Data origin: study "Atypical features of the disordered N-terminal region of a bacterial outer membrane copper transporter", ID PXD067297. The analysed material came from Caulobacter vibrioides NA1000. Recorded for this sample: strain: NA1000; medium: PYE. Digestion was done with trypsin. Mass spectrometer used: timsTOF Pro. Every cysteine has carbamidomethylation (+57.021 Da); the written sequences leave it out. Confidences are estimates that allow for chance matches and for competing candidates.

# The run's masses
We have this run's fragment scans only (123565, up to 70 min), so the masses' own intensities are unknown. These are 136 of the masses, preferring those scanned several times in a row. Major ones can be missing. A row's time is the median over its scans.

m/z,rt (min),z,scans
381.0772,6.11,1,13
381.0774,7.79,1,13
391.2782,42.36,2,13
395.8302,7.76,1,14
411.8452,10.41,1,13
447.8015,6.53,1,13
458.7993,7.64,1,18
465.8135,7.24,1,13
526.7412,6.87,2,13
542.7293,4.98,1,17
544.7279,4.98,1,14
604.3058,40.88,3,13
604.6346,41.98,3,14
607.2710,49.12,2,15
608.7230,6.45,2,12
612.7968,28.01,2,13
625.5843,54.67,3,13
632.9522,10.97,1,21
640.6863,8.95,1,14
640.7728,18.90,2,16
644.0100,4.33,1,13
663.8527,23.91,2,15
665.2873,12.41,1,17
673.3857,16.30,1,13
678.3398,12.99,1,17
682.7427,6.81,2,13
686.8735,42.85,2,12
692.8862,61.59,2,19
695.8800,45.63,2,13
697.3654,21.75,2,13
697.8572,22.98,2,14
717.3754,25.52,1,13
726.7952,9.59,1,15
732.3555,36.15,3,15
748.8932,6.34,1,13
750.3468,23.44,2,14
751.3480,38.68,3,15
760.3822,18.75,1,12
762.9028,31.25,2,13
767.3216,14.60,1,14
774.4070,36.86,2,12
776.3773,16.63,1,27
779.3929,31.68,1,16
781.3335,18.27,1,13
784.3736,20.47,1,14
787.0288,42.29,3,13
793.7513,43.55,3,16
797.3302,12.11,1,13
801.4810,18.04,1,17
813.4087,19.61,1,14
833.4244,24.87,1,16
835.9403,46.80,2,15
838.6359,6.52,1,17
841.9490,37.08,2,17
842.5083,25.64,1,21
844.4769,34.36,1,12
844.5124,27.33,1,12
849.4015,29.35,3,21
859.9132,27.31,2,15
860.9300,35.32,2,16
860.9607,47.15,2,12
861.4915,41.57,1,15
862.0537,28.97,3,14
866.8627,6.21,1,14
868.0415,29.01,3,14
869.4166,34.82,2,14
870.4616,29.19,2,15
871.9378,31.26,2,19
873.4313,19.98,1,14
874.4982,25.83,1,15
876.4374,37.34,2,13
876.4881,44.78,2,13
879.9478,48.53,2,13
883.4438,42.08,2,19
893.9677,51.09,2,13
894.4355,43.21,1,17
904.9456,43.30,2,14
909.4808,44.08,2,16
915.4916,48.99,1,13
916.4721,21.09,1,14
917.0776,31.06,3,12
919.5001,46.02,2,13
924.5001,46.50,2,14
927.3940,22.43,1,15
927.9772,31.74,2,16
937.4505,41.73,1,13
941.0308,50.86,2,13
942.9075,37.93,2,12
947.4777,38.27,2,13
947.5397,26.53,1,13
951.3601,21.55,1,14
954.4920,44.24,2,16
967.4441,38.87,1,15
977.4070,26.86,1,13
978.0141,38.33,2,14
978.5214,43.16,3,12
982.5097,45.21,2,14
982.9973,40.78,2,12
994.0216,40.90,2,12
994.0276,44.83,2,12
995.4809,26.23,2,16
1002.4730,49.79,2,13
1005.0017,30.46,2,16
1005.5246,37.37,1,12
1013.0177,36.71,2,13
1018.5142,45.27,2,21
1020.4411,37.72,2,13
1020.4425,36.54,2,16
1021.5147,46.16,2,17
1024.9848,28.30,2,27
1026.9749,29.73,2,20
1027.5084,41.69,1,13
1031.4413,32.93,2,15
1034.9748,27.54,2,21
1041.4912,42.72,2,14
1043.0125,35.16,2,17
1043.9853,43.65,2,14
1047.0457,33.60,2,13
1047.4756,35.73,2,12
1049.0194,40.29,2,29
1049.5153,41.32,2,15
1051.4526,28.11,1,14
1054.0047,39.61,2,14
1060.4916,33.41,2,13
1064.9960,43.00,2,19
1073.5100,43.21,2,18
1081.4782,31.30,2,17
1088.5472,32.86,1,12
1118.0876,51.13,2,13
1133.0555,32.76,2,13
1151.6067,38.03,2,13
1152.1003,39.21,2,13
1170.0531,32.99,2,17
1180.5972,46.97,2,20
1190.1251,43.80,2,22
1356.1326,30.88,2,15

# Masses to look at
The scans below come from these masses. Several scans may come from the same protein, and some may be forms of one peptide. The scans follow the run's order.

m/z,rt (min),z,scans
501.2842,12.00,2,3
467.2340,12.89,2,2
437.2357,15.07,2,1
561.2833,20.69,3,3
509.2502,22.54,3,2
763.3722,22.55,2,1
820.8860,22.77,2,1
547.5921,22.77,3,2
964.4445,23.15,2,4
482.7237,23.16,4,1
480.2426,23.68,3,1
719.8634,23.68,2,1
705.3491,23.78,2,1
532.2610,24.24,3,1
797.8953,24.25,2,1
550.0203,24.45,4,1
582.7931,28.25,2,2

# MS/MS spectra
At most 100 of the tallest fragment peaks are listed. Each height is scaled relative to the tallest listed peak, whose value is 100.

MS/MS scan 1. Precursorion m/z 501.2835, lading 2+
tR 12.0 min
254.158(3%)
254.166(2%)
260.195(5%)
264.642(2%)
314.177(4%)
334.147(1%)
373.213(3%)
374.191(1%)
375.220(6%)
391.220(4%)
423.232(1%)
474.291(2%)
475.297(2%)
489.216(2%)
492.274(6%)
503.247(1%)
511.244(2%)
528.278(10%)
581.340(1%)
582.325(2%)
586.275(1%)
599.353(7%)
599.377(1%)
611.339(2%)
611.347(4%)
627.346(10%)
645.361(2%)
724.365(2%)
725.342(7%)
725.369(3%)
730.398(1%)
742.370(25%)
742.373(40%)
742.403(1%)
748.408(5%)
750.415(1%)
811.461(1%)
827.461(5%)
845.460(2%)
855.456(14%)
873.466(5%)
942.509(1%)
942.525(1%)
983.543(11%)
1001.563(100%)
Peaks accounted for: 260.195 -> y(2) | 375.220 -> y(3) | 474.291 -> y(4) | 611.347 -> y(5) | 748.408 -> y(6) | 845.460 -> y(7) | 423.232 -> y(7)++ | 254.158 -> b(2) | 391.220 -> b(3) | 528.278 -> b(4) | 264.642 -> b(4)++ | 627.346 -> b(5) | 314.177 -> b(5)++ | 742.373 -> b(6) | 855.456 -> b(7) | 730.398 -> y(6)-H2O | 373.213 -> b(3)-H2O | 374.191 -> b(3)-NH3 | 724.365 -> b(6)-H2O | 725.342 -> b(6)-NH3 | 599.353 -> a(5) | 827.461 -> a(7) | 492.274 -> prec-H2O++ | 1001.563 -> prec | 489.216 -> HHVD internal | 586.275 -> PHHVD internal
Sequences that fit:
1. RPHHVDLK (0.99)
Source protein: Large ribosomal subunit protein bL32 (rpmF, B8GW65)

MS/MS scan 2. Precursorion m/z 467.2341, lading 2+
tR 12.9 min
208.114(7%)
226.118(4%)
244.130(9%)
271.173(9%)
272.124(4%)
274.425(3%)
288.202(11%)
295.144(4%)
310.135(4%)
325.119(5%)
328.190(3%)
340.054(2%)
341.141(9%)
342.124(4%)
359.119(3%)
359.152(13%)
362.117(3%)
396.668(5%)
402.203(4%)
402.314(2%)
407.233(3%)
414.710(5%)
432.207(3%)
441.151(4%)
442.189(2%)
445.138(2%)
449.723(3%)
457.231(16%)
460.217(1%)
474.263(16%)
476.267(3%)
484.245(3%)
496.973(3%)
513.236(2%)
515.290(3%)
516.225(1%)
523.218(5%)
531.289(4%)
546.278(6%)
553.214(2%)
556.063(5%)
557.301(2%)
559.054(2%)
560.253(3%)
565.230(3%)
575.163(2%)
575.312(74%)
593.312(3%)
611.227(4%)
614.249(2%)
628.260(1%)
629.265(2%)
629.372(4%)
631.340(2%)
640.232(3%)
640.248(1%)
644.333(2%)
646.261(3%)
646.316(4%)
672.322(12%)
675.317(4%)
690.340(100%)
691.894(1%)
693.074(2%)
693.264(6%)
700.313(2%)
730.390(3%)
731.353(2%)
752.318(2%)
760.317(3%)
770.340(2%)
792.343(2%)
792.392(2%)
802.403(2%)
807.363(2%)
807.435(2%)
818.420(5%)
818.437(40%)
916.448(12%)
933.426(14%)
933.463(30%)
Peaks accounted for: 288.202 -> y(2) | 474.263 -> y(4) | 575.312 -> y(5) | 690.340 -> y(6) | 818.437 -> y(7) | 244.130 -> b(2) | 359.152 -> b(3) | 646.261 -> b(6) | 271.173 -> y(2)-NH3 | 557.301 -> y(5)-H2O | 672.322 -> y(6)-H2O | 226.118 -> b(2)-H2O | 341.141 -> b(3)-H2O | 342.124 -> b(3)-NH3 | 442.189 -> b(4)-H2O | 628.260 -> b(6)-H2O | 933.463 -> prec
Sequences that fit:
1. DKDTGELR (0.98)
Source protein: Large ribosomal subunit protein bL32 (rpmF, B8GW65)

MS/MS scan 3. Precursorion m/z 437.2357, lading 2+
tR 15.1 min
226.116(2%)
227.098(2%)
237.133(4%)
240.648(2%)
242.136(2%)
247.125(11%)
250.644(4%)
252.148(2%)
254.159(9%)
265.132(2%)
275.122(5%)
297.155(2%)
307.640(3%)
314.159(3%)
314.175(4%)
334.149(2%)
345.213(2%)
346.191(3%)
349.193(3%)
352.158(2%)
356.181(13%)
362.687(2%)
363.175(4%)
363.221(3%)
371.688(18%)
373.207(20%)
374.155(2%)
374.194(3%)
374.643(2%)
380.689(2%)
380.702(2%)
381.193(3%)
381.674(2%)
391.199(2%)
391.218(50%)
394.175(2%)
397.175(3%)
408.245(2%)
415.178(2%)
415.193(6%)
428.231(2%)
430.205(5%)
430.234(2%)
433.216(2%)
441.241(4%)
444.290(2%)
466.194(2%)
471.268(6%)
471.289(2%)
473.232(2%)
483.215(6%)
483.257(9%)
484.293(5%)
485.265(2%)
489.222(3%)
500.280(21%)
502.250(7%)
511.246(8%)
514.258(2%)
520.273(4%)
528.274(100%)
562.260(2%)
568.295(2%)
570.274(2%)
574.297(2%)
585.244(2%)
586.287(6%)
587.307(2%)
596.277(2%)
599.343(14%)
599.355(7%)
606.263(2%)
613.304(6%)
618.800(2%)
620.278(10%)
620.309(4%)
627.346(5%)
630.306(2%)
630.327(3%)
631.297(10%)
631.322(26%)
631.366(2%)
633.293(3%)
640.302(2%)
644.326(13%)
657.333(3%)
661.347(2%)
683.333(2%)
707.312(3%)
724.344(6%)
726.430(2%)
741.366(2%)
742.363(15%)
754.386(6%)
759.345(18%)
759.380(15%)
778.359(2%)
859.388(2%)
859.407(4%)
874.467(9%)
Compared with scan 1, the neutral mass is about 128.10 Da lighter. Recurring here: scan 1's b(2), b(3), b(4), b(5), b(5)++ and b(6). Shifted by that mass: that scan's y(3) to 247.125 (y(2) here), y(4) to 346.191 (y(3) here), y(5) to 483.257 (y(4) here), y(6) to 620.309 (y(5) here).
Peaks accounted for: 247.125 -> y(2) | 346.191 -> y(3) | 483.257 -> y(4) | 242.136 -> y(4)++ | 620.309 -> y(5) | 254.159 -> b(2) | 391.218 -> b(3) | 528.274 -> b(4) | 627.346 -> b(5) | 314.175 -> b(5)++ | 742.363 -> b(6) | 371.688 -> b(6)++ | 237.133 -> b(2)-NH3 | 373.207 -> b(3)-H2O | 374.194 -> b(3)-NH3 | 511.246 -> b(4)-NH3 | 724.344 -> b(6)-H2O | 362.687 -> b(6)-H2O++ | 363.175 -> b(6)-NH3++ | 363.221 -> a(3) | 500.280 -> a(4) | 599.343 -> a(5) | 428.231 -> prec-H2O++ | 275.122 -> HH internal | 352.158 -> HVD internal
Sequences that fit:
1. RPHHVDL (0.90)
Source protein: Large ribosomal subunit protein bL32 (rpmF, B8GW65)

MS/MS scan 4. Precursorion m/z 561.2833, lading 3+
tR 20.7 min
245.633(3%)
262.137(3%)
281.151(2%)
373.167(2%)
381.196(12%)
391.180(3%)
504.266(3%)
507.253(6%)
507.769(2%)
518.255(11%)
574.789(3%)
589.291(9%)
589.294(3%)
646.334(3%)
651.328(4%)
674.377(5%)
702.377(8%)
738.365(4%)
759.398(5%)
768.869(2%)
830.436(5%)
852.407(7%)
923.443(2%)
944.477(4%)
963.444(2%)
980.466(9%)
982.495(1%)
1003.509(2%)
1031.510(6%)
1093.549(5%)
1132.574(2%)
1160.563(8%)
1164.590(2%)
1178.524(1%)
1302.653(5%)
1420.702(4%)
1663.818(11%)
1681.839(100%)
Peaks accounted for: 262.137 -> y(2) | 391.180 -> y(3) | 504.266 -> y(4) | 651.328 -> y(5) | 738.365 -> y(6) | 852.407 -> y(7) | 923.443 -> y(8) | 980.466 -> y(9) | 1093.549 -> y(10) | 1164.590 -> y(11) | 381.196 -> b(3) | 518.255 -> b(4) | 589.294 -> b(5) | 702.377 -> b(6) | 759.398 -> b(7) | 830.436 -> b(8) | 944.477 -> b(9) | 1031.510 -> b(10) | 646.334 -> b(12)++ | 1420.702 -> b(13) | 373.167 -> y(3)-H2O | 963.444 -> y(9)-NH3 | 507.253 -> b(10)-H2O++ | 1160.563 -> b(11)-H2O | 674.377 -> a(6) | 1003.509 -> a(10) | 1681.839 -> prec
Sequences that fit:
1. RSHHALGANSFIEDK (0.99)
Source protein: Large ribosomal subunit protein bL32 (rpmF, B8GW65)

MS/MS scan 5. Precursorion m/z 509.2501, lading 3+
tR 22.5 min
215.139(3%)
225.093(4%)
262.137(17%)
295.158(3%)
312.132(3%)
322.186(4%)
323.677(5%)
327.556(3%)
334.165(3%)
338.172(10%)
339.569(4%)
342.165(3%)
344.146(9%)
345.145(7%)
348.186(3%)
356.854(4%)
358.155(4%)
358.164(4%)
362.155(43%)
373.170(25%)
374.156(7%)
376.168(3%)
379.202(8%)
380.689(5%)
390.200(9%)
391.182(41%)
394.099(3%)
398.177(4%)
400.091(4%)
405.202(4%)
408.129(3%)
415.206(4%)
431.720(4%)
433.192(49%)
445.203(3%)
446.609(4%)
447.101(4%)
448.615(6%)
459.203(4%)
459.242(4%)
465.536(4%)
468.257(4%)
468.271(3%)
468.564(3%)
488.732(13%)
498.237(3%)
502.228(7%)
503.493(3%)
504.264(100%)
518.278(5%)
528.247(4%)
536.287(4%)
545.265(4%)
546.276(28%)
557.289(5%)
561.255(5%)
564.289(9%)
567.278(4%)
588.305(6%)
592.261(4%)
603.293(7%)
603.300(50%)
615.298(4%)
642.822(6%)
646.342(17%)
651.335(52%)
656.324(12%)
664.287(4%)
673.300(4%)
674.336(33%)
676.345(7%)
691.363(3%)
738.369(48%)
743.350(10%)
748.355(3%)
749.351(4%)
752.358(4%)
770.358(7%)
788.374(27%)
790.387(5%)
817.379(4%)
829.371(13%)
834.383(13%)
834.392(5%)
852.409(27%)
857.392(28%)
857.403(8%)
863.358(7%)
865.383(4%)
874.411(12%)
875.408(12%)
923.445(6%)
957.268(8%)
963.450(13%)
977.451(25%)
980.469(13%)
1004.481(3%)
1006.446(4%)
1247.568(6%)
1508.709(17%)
Relative to scan 4, the neutral mass is about 156.10 Da lighter. Shared peaks include scan 4's y(2), y(3), y(4), y(5), y(6), y(7), y(8) and y(9). Shifted by that mass: that scan's b(4) to 362.155 (b(3) here), b(5) to 433.192 (b(4) here), b(6) to 546.276 (b(5) here), b(7) to 603.300 (b(6) here), b(8) to 674.336 (b(7) here).
Peaks accounted for: 262.137 -> y(2) | 391.182 -> y(3) | 504.264 -> y(4) | 651.335 -> y(5) | 738.369 -> y(6) | 852.409 -> y(7) | 923.445 -> y(8) | 980.469 -> y(9) | 362.155 -> b(3) | 433.192 -> b(4) | 546.276 -> b(5) | 603.300 -> b(6) | 674.336 -> b(7) | 788.374 -> b(8) | 875.408 -> b(9) | 373.170 -> y(3)-H2O | 374.156 -> y(3)-NH3 | 834.392 -> y(7)-H2O | 963.450 -> y(9)-NH3 | 642.822 -> y(12)-NH3++ | 344.146 -> b(3)-H2O | 656.324 -> b(7)-H2O | 770.358 -> b(8)-H2O | 857.403 -> b(9)-H2O | 1004.481 -> b(10)-H2O | 1247.568 -> b(12)-NH3 | 334.165 -> a(3) | 646.342 -> a(7) | 322.186 -> HAL internal | 390.200 -> FIE internal | 459.242 -> HHAL internal
Sequences that fit:
1. SHHALGANSFIEDK (0.99)
Source protein: Large ribosomal subunit protein bL32 (rpmF, B8GW65)

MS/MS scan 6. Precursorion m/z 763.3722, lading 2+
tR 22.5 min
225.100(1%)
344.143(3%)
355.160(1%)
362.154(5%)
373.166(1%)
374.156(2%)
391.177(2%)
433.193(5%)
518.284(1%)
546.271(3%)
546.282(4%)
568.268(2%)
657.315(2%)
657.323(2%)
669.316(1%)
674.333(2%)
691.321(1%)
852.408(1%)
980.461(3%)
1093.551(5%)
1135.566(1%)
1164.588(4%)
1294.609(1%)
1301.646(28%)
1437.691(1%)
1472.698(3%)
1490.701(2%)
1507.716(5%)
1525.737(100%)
Same neutral mass as scan 5, at another charge and at about the same time. Shared peaks include scan 5's b(3), b(4), b(5), b(7), y(3), y(7) and y(9).
Peaks accounted for: 391.177 -> y(3) | 852.408 -> y(7) | 980.461 -> y(9) | 1093.551 -> y(10) | 1164.588 -> y(11) | 1301.646 -> y(12) | 225.100 -> b(2) | 362.154 -> b(3) | 433.193 -> b(4) | 546.282 -> b(5) | 674.333 -> b(7) | 1135.566 -> b(11) | 373.166 -> y(3)-H2O | 374.156 -> y(3)-NH3 | 344.143 -> b(3)-H2O | 518.284 -> a(5) | 1525.737 -> prec
Sequences that fit:
1. SHHALGANSFIEDK (0.90)
Source protein: Large ribosomal subunit protein bL32 (rpmF, B8GW65)

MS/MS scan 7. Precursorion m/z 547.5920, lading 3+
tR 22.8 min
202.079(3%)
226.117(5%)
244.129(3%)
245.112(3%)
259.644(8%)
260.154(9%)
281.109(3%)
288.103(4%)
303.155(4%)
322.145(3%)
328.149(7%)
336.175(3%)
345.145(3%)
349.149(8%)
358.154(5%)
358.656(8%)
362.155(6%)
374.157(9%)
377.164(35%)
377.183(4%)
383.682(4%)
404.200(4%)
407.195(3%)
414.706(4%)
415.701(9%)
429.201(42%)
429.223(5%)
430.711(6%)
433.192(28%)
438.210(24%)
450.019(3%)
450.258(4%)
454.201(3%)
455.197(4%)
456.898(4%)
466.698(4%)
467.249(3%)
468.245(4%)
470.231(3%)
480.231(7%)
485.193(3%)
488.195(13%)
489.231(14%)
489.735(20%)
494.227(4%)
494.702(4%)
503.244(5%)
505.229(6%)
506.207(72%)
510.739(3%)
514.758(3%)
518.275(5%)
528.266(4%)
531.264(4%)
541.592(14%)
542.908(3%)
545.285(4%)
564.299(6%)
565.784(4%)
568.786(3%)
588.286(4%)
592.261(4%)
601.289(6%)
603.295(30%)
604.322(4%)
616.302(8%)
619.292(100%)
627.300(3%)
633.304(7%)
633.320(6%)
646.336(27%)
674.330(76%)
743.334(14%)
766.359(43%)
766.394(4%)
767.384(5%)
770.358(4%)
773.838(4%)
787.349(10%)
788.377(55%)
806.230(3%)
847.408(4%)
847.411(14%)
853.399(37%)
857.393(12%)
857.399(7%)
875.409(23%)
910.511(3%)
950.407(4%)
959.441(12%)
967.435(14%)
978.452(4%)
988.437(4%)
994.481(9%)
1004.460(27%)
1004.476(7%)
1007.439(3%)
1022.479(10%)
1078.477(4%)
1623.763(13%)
Compared with scan 6, this peptide measures about 115.02 Da heavier. Shared peaks include scan 6's b(3), b(4) and b(7). Shifted by that mass: scan 6's y(3) to 506.207 (y(4) here), y(7) to 967.435 (y(8) here).
Peaks accounted for: 377.164 -> y(3) | 506.207 -> y(4) | 619.292 -> y(5) | 766.359 -> y(6) | 383.682 -> y(6)++ | 853.399 -> y(7) | 967.435 -> y(8) | 362.155 -> b(3) | 433.192 -> b(4) | 603.295 -> b(6) | 674.330 -> b(7) | 788.377 -> b(8) | 875.409 -> b(9) | 438.210 -> b(9)++ | 1022.479 -> b(10) | 244.129 -> y(2)-H2O | 245.112 -> y(2)-NH3 | 488.195 -> y(4)-H2O | 601.289 -> y(5)-H2O | 950.407 -> y(8)-NH3 | 510.739 -> y(9)-H2O++ | 1078.477 -> y(10)-NH3 | 528.266 -> b(5)-H2O | 770.358 -> b(8)-H2O | 857.399 -> b(9)-H2O | 429.201 -> b(9)-H2O++ | 1004.476 -> b(10)-H2O | 646.336 -> a(7) | 847.411 -> a(9) | 994.481 -> a(10) | 541.592 -> prec-H2O+++ | 349.149 -> NSF internal | 505.229 -> FIED internal
Sequences that fit:
1. SHHALGANSFIEDKD (0.99)
Source protein: Large ribosomal subunit protein bL32 (rpmF, B8GW65)

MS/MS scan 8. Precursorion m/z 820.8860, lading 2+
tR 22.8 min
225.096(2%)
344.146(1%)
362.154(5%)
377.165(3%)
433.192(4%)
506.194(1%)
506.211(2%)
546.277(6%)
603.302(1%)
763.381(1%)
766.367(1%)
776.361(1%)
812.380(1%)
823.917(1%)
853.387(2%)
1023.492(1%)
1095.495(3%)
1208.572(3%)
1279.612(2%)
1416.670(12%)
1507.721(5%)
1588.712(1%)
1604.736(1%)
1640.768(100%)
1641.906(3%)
Same neutral mass as scan 7, in a different charge state and at about the same time. Recurring here: scan 7's b(3), b(4), b(6), y(3), y(4), y(6) and y(7).
Peaks accounted for: 377.165 -> y(3) | 506.211 -> y(4) | 766.367 -> y(6) | 853.387 -> y(7) | 1095.495 -> y(10) | 1208.572 -> y(11) | 1279.612 -> y(12) | 1416.670 -> y(13) | 225.096 -> b(2) | 362.154 -> b(3) | 433.192 -> b(4) | 546.277 -> b(5) | 603.302 -> b(6) | 1507.721 -> b(14) | 344.146 -> b(3)-H2O | 812.380 -> prec-NH3++ | 1640.768 -> prec
Sequences that fit:
1. SHHALGANSFIEDKD (0.99)
Source protein: Large ribosomal subunit protein bL32 (rpmF, B8GW65)

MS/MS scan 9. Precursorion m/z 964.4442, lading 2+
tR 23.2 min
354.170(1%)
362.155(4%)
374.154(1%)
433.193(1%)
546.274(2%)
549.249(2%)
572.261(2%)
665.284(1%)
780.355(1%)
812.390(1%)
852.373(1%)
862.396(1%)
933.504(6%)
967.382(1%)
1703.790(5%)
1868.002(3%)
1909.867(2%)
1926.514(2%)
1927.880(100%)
Relative to scan 8, this peptide measures about 287.12 Da heavier. Shared peaks include scan 8's b(3), b(4) and b(5). Moved by the same mass: scan 8's y(13) to 1703.790 (y(16) here).
Peaks accounted for: 549.249 -> y(5) | 1703.790 -> y(16) | 362.155 -> b(3) | 433.193 -> b(4) | 546.274 -> b(5) | 862.396 -> b(16)++ | 1927.880 -> prec
Sequences that fit:
1. SHHALGANSFIEDKDTGE (0.90)
Source protein: Large ribosomal subunit protein bL32 (rpmF, B8GW65)

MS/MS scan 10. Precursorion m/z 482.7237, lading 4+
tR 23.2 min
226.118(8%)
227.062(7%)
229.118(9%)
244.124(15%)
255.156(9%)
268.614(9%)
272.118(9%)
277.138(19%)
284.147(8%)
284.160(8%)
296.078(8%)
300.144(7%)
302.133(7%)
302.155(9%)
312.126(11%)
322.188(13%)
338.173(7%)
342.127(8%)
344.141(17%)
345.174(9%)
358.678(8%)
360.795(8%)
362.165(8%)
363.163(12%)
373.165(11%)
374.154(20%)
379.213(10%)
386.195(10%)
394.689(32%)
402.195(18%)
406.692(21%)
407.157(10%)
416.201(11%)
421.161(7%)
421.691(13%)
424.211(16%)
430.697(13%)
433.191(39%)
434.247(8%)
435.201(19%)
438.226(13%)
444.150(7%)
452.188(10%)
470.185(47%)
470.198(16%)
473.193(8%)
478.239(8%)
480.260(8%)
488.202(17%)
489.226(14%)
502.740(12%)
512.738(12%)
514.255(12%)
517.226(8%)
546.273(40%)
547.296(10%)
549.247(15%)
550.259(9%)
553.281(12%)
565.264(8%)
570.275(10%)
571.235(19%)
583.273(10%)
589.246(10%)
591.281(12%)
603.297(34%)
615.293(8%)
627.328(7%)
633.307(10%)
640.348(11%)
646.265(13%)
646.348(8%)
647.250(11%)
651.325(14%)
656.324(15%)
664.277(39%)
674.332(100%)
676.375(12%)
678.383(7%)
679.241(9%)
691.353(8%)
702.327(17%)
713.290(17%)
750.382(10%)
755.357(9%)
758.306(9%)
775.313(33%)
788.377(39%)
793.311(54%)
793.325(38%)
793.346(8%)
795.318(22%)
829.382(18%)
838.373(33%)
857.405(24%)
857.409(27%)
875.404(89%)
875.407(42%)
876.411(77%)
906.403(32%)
Same neutral mass as scan 9, in a different charge state and at about the same time. The peaks in common include that scan's b(4), b(5) and y(5).
Peaks accounted for: 421.161 -> y(4) | 549.247 -> y(5) | 664.277 -> y(6) | 793.325 -> y(7) | 906.403 -> y(8) | 433.191 -> b(4) | 546.273 -> b(5) | 603.297 -> b(6) | 302.155 -> b(6)++ | 674.332 -> b(7) | 788.377 -> b(8) | 394.689 -> b(8)++ | 875.407 -> b(9) | 646.265 -> y(6)-H2O | 647.250 -> y(6)-NH3 | 775.313 -> y(7)-H2O | 344.141 -> b(3)-H2O | 656.324 -> b(7)-H2O | 857.405 -> b(9)-H2O | 502.740 -> b(10)-H2O++ | 322.188 -> HAL internal | 345.174 -> KDT internal | 402.195 -> KDTG internal
Sequences that fit:
1. SHHALGANSFIEDKDTGE (0.99)
Source protein: Large ribosomal subunit protein bL32 (rpmF, B8GW65)

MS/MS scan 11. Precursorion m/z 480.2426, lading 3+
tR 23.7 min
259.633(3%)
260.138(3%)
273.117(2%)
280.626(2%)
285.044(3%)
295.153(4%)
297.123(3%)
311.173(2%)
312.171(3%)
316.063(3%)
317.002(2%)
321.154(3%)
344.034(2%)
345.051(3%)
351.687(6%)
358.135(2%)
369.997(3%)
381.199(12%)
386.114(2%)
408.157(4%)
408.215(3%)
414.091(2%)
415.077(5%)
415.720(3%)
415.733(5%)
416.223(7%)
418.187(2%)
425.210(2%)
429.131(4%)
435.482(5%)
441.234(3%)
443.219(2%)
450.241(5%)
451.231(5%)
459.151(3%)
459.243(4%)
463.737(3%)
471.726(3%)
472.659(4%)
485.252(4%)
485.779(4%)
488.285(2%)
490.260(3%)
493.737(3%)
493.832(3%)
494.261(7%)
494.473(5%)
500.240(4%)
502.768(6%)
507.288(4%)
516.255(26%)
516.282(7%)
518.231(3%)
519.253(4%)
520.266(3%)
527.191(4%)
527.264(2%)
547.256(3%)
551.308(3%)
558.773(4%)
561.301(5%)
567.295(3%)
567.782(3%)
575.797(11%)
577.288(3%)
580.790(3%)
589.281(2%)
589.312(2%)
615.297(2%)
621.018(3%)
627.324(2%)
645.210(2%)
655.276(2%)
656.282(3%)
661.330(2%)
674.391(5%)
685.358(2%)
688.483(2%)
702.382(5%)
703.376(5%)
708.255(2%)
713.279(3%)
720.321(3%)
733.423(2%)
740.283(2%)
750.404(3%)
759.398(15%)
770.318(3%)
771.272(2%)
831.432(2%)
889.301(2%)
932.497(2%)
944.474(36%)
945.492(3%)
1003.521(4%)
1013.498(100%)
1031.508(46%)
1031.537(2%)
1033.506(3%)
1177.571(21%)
Relative to scan 4, this peptide measures about 243.12 Da lighter. Shared peaks include that scan's b(3), b(6), b(7), b(9) and b(10). Moved by the same mass: scan 4's y(5) to 408.215 (y(3) here).
Peaks accounted for: 408.215 -> y(3) | 381.199 -> b(3) | 259.633 -> b(4)++ | 295.153 -> b(5)++ | 702.382 -> b(6) | 351.687 -> b(6)++ | 759.398 -> b(7) | 415.720 -> b(8)++ | 944.474 -> b(9) | 1031.508 -> b(10) | 516.255 -> b(10)++ | 720.321 -> y(7)-NH3 | 1177.571 -> y(11)-H2O | 589.281 -> y(11)-H2O++ | 500.240 -> b(4)-H2O | 685.358 -> b(6)-NH3 | 463.737 -> b(9)-H2O++ | 1013.498 -> b(10)-H2O | 580.790 -> b(11)-H2O++ | 273.117 -> ANS internal | 459.243 -> HHAL internal
Sequences that fit:
1. RSHHALGANSFIE (0.99)
Source protein: Large ribosomal subunit protein bL32 (rpmF, B8GW65)

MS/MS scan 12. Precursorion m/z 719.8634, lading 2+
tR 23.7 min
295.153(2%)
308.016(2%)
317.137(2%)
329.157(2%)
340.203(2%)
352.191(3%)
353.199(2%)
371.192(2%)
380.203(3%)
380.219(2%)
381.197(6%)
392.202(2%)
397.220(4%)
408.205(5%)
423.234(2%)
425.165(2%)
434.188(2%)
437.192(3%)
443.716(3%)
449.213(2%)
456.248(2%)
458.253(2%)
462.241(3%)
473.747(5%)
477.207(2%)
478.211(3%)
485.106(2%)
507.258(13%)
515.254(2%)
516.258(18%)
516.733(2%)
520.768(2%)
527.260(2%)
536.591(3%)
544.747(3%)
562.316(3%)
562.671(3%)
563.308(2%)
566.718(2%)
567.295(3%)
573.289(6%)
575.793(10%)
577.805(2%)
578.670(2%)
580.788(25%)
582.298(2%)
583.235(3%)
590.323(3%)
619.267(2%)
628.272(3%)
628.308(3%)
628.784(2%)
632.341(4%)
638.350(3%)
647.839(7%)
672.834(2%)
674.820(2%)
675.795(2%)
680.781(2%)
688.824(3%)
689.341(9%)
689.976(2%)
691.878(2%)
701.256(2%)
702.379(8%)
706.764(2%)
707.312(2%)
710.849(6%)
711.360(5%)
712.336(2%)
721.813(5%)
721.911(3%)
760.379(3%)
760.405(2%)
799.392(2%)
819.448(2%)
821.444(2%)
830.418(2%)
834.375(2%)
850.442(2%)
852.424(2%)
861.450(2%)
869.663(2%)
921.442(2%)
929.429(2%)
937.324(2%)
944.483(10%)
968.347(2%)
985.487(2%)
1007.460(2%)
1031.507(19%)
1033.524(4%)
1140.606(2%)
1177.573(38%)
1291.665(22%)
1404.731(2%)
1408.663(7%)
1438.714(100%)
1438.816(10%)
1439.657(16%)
Same neutral mass as scan 11, at another charge and at about the same time. Recurring here: that scan's b(3), b(6), b(9), b(10), b(10)++ and y(3).
Peaks accounted for: 408.205 -> y(3) | 850.442 -> y(8) | 381.197 -> b(3) | 702.379 -> b(6) | 380.203 -> b(7)++ | 944.483 -> b(9) | 1031.507 -> b(10) | 516.258 -> b(10)++ | 1291.665 -> b(12) | 520.768 -> y(10)-H2O++ | 1177.573 -> y(11)-H2O | 371.192 -> b(7)-H2O++ | 507.258 -> b(10)-H2O++ | 580.788 -> b(11)-H2O++ | 353.199 -> a(3) | 710.849 -> prec-H2O++ | 711.360 -> prec-NH3++ | 1438.714 -> prec
Sequences that fit:
1. RSHHALGANSFIE (0.98)
Source protein: Large ribosomal subunit protein bL32 (rpmF, B8GW65)

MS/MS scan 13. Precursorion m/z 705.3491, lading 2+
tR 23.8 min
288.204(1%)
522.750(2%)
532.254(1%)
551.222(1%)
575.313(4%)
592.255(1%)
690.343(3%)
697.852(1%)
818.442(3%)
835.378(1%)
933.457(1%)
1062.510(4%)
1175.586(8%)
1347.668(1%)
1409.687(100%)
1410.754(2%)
Relative to scan 2, the neutral mass is about 476.23 Da heavier. Shared peaks include scan 2's y(2), y(5), y(6) and y(7). Shifted by that mass: that scan's b(3) to 835.378 (b(7) here).
Peaks accounted for: 288.204 -> y(2) | 575.313 -> y(5) | 690.343 -> y(6) | 818.442 -> y(7) | 933.457 -> y(8) | 1062.510 -> y(9) | 1175.586 -> y(10) | 592.255 -> b(5) | 835.378 -> b(7) | 522.750 -> y(9)-H2O++ | 1409.687 -> prec
Sequences that fit:
1. SFIEDKDTGELR (0.99)
Source protein: Large ribosomal subunit protein bL32 (rpmF, B8GW65)

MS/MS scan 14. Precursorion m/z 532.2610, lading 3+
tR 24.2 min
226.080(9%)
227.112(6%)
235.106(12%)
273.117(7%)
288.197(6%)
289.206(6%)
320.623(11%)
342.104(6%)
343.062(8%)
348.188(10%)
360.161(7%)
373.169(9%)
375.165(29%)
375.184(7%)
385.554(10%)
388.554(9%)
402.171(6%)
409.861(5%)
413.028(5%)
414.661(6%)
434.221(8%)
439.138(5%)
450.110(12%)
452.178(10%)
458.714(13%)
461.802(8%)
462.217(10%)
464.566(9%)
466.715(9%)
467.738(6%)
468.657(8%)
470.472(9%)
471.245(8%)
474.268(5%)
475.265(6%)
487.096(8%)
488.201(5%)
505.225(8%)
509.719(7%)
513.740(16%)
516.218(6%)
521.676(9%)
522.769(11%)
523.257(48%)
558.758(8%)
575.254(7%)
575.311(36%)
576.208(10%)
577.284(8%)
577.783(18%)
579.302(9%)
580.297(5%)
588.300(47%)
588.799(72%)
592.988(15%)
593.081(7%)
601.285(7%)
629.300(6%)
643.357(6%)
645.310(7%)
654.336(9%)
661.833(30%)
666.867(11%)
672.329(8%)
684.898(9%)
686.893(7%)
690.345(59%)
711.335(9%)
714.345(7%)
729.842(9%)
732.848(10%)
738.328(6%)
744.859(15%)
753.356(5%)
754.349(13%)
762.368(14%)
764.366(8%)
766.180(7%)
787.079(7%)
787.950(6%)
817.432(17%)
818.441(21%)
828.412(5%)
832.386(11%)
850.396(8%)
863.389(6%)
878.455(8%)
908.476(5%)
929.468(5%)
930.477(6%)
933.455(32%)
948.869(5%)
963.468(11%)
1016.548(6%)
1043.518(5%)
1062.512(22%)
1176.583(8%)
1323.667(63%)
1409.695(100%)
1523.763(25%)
Against scan 13, this peptide measures about 185.08 Da heavier. The peaks in common include that scan's y(5), y(6), y(7), y(8) and y(9).
Peaks accounted for: 474.268 -> y(4) | 575.311 -> y(5) | 690.345 -> y(6) | 818.441 -> y(7) | 933.455 -> y(8) | 1062.512 -> y(9) | 588.300 -> y(10)++ | 661.833 -> y(11)++ | 1409.695 -> y(12) | 1523.763 -> y(13) | 762.368 -> y(13)++ | 273.117 -> b(3) | 672.329 -> y(6)-H2O | 458.714 -> y(8)-NH3++ | 579.302 -> y(10)-H2O++ | 753.356 -> y(13)-H2O++ | 402.171 -> b(4)-H2O | 488.201 -> EDKD internal
Sequences that fit:
1. ANSFIEDKDTGELR (0.99)
Source protein: Large ribosomal subunit protein bL32 (rpmF, B8GW65)

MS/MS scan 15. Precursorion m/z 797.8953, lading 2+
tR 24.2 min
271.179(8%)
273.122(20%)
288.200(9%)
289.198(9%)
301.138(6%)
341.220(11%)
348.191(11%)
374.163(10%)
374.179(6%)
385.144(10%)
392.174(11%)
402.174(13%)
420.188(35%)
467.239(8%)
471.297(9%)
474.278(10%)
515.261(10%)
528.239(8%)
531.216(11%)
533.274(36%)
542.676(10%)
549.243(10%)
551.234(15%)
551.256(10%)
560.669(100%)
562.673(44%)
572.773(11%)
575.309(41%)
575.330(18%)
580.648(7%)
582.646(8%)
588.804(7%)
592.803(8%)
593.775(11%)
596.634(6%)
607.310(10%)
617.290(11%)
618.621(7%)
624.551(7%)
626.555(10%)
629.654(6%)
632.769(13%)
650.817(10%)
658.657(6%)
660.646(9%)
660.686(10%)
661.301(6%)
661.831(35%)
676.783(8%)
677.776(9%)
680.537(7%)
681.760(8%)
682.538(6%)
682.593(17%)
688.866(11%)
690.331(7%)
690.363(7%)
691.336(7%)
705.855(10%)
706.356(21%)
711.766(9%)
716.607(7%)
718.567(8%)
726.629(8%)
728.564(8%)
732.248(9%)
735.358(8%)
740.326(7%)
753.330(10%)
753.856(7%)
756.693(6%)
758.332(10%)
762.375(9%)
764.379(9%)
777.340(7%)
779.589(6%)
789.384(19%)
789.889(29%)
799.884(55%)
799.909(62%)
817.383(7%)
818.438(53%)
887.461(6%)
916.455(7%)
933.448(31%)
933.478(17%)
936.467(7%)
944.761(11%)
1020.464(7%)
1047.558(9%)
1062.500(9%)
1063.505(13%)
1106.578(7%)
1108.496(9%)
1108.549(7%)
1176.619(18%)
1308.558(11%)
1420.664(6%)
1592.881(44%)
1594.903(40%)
Same neutral mass as scan 14, in a different charge state and at about the same time. Recurring here: scan 14's b(3), y(5), y(6), y(7), y(9), y(11)++ and y(13)++.
Peaks accounted for: 288.200 -> y(2) | 575.309 -> y(5) | 690.331 -> y(6) | 818.438 -> y(7) | 933.478 -> y(8) | 467.239 -> y(8)++ | 1062.500 -> y(9) | 661.831 -> y(11)++ | 762.375 -> y(13)++ | 273.122 -> b(3) | 420.188 -> b(4) | 533.274 -> b(5) | 777.340 -> b(7) | 1020.464 -> b(9) | 1420.664 -> b(13) | 271.179 -> y(2)-NH3 | 916.455 -> y(8)-NH3 | 753.856 -> y(13)-NH3++ | 402.174 -> b(4)-H2O | 515.261 -> b(5)-H2O | 789.384 -> prec-NH3++ | 348.191 -> SFI internal | 789.889 -> prec-NH3++ isotope
Sequences that fit:
1. ANSFIEDKDTGELR (0.90)
Source protein: Large ribosomal subunit protein bL32 (rpmF, B8GW65)

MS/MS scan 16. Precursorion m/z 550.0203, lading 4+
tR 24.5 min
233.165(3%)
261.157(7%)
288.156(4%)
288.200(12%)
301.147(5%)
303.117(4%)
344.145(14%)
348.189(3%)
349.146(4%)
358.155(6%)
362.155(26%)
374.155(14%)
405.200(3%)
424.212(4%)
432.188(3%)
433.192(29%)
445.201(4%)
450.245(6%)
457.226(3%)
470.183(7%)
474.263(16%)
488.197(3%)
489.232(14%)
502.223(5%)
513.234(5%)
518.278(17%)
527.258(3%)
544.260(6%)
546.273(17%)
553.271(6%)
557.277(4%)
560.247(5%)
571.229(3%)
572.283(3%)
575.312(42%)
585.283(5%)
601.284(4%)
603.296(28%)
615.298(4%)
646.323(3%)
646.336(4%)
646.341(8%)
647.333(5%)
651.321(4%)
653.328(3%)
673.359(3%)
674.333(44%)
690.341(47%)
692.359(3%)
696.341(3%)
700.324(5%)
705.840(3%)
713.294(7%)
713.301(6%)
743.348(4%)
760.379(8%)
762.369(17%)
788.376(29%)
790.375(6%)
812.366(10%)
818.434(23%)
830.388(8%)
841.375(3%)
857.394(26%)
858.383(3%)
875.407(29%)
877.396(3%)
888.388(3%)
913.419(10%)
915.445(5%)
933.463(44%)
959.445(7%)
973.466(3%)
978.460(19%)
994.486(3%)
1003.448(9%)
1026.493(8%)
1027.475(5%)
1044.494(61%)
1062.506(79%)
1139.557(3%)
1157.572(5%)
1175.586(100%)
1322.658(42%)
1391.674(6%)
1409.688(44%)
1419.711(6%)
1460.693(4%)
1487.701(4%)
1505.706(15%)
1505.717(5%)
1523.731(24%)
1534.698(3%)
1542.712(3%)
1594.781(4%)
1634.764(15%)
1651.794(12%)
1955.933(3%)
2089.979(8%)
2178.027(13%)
Relative to scan 9, the neutral mass is about 269.18 Da heavier. Recurring here: that scan's b(3), b(4) and b(5). Shifted by that mass: scan 9's y(5) to 818.434 (y(7) here).
Peaks accounted for: 288.200 -> y(2) | 474.263 -> y(4) | 575.312 -> y(5) | 288.156 -> y(5)++ | 690.341 -> y(6) | 818.434 -> y(7) | 933.463 -> y(8) | 1062.506 -> y(9) | 1175.586 -> y(10) | 1322.658 -> y(11) | 1409.688 -> y(12) | 1523.731 -> y(13) | 762.369 -> y(13)++ | 1594.781 -> y(14) | 1651.794 -> y(15) | 362.155 -> b(3) | 433.192 -> b(4) | 546.273 -> b(5) | 603.296 -> b(6) | 674.333 -> b(7) | 788.376 -> b(8) | 875.407 -> b(9) | 915.445 -> y(8)-H2O | 1044.494 -> y(9)-H2O | 1157.572 -> y(10)-H2O | 653.328 -> y(11)-NH3++ | 1391.674 -> y(12)-H2O | 696.341 -> y(12)-H2O++ | 1505.717 -> y(13)-H2O | 1634.764 -> y(15)-NH3 | 1955.933 -> y(18)-NH3 | 978.460 -> y(18)-NH3++ | 344.145 -> b(3)-H2O | 585.283 -> b(6)-H2O | 857.394 -> b(9)-H2O | 858.383 -> b(9)-NH3 | 1003.448 -> b(19)-NH3++ | 405.200 -> a(4) | 518.278 -> a(5) | 646.341 -> a(7) | 760.379 -> a(8) | 233.165 -> FI-CO internal | 261.157 -> FI internal | 348.189 -> SFI internal | 488.197 -> EDKD internal
Sequences that fit:
1. SHHALGANSFIEDKDTGELR (0.98)
Source protein: Large ribosomal subunit protein bL32 (rpmF, B8GW65)

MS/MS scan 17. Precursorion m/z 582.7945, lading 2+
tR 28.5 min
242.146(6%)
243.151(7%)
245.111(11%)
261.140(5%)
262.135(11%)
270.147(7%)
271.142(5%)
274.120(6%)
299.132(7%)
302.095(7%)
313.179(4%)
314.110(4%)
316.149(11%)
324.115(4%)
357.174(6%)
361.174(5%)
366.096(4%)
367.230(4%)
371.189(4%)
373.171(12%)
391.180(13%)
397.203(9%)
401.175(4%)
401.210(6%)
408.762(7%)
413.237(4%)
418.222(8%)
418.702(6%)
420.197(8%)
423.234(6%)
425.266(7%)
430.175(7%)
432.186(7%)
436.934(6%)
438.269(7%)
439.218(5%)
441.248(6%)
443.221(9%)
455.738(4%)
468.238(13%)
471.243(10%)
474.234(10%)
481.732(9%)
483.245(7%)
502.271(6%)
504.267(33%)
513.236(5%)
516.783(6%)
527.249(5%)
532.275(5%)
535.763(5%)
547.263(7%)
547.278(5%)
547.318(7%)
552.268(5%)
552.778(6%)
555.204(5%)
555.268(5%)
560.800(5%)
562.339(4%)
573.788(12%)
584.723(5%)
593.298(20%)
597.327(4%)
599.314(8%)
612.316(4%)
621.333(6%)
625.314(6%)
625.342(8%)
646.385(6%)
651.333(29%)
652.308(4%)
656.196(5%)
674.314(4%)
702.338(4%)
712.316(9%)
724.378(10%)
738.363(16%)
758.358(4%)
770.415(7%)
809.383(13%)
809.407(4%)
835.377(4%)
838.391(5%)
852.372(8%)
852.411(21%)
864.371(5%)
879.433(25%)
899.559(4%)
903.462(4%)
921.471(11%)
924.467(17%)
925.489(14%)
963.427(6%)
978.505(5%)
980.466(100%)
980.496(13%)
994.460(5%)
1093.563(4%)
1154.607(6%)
Relative to scan 5, the neutral mass is about 361.15 Da lighter. Recurring here: scan 5's y(2), y(3), y(4), y(5), y(6), y(7) and y(9). Moved by the same mass: that scan's b(6) to 242.146 (b(3) here).
Peaks accounted for: 262.135 -> y(2) | 391.180 -> y(3) | 504.267 -> y(4) | 651.333 -> y(5) | 738.363 -> y(6) | 852.411 -> y(7) | 980.466 -> y(9) | 1093.563 -> y(10) | 547.278 -> y(10)++ | 242.146 -> b(3) | 903.462 -> b(9) | 245.111 -> y(2)-NH3 | 373.171 -> y(3)-H2O | 361.174 -> y(6)-NH3++ | 835.377 -> y(7)-NH3 | 963.427 -> y(9)-NH3 | 481.732 -> y(9)-H2O++ | 573.788 -> prec-H2O++
Sequences that fit:
1. ALGANSFIEDK (0.99)
Source protein: Large ribosomal subunit protein bL32 (rpmF, B8GW65)

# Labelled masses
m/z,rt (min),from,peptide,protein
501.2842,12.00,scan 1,RPHHVDLK,rpmF
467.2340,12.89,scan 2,DKDTGELR,rpmF
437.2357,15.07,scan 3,RPHHVDL,rpmF
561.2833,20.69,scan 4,RSHHALGANSFIEDK,rpmF
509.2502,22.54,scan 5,SHHALGANSFIEDK,rpmF
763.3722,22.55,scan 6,SHHALGANSFIEDK,rpmF
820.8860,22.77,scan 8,SHHALGANSFIEDKD,rpmF
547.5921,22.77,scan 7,SHHALGANSFIEDKD,rpmF
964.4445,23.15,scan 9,SHHALGANSFIEDKDTGE,rpmF
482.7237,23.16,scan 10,SHHALGANSFIEDKDTGE,rpmF
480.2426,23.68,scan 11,RSHHALGANSFIE,rpmF
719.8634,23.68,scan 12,RSHHALGANSFIE,rpmF
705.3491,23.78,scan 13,SFIEDKDTGELR,rpmF
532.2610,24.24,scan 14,ANSFIEDKDTGELR,rpmF
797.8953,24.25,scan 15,ANSFIEDKDTGELR,rpmF
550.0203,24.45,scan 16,SHHALGANSFIEDKDTGELR,rpmF
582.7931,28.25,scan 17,ALGANSFIEDK,rpmF

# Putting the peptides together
- Scans 1, 2, 3, 4, 5, 6, 7, 8, 9, 10, 11, 12, 13, 14, 15, 16 and 17: 12 peptides of Large ribosomal subunit protein bL32 (rpmF, B8GW65). These scans cover residues 17-45 of its 60 residues.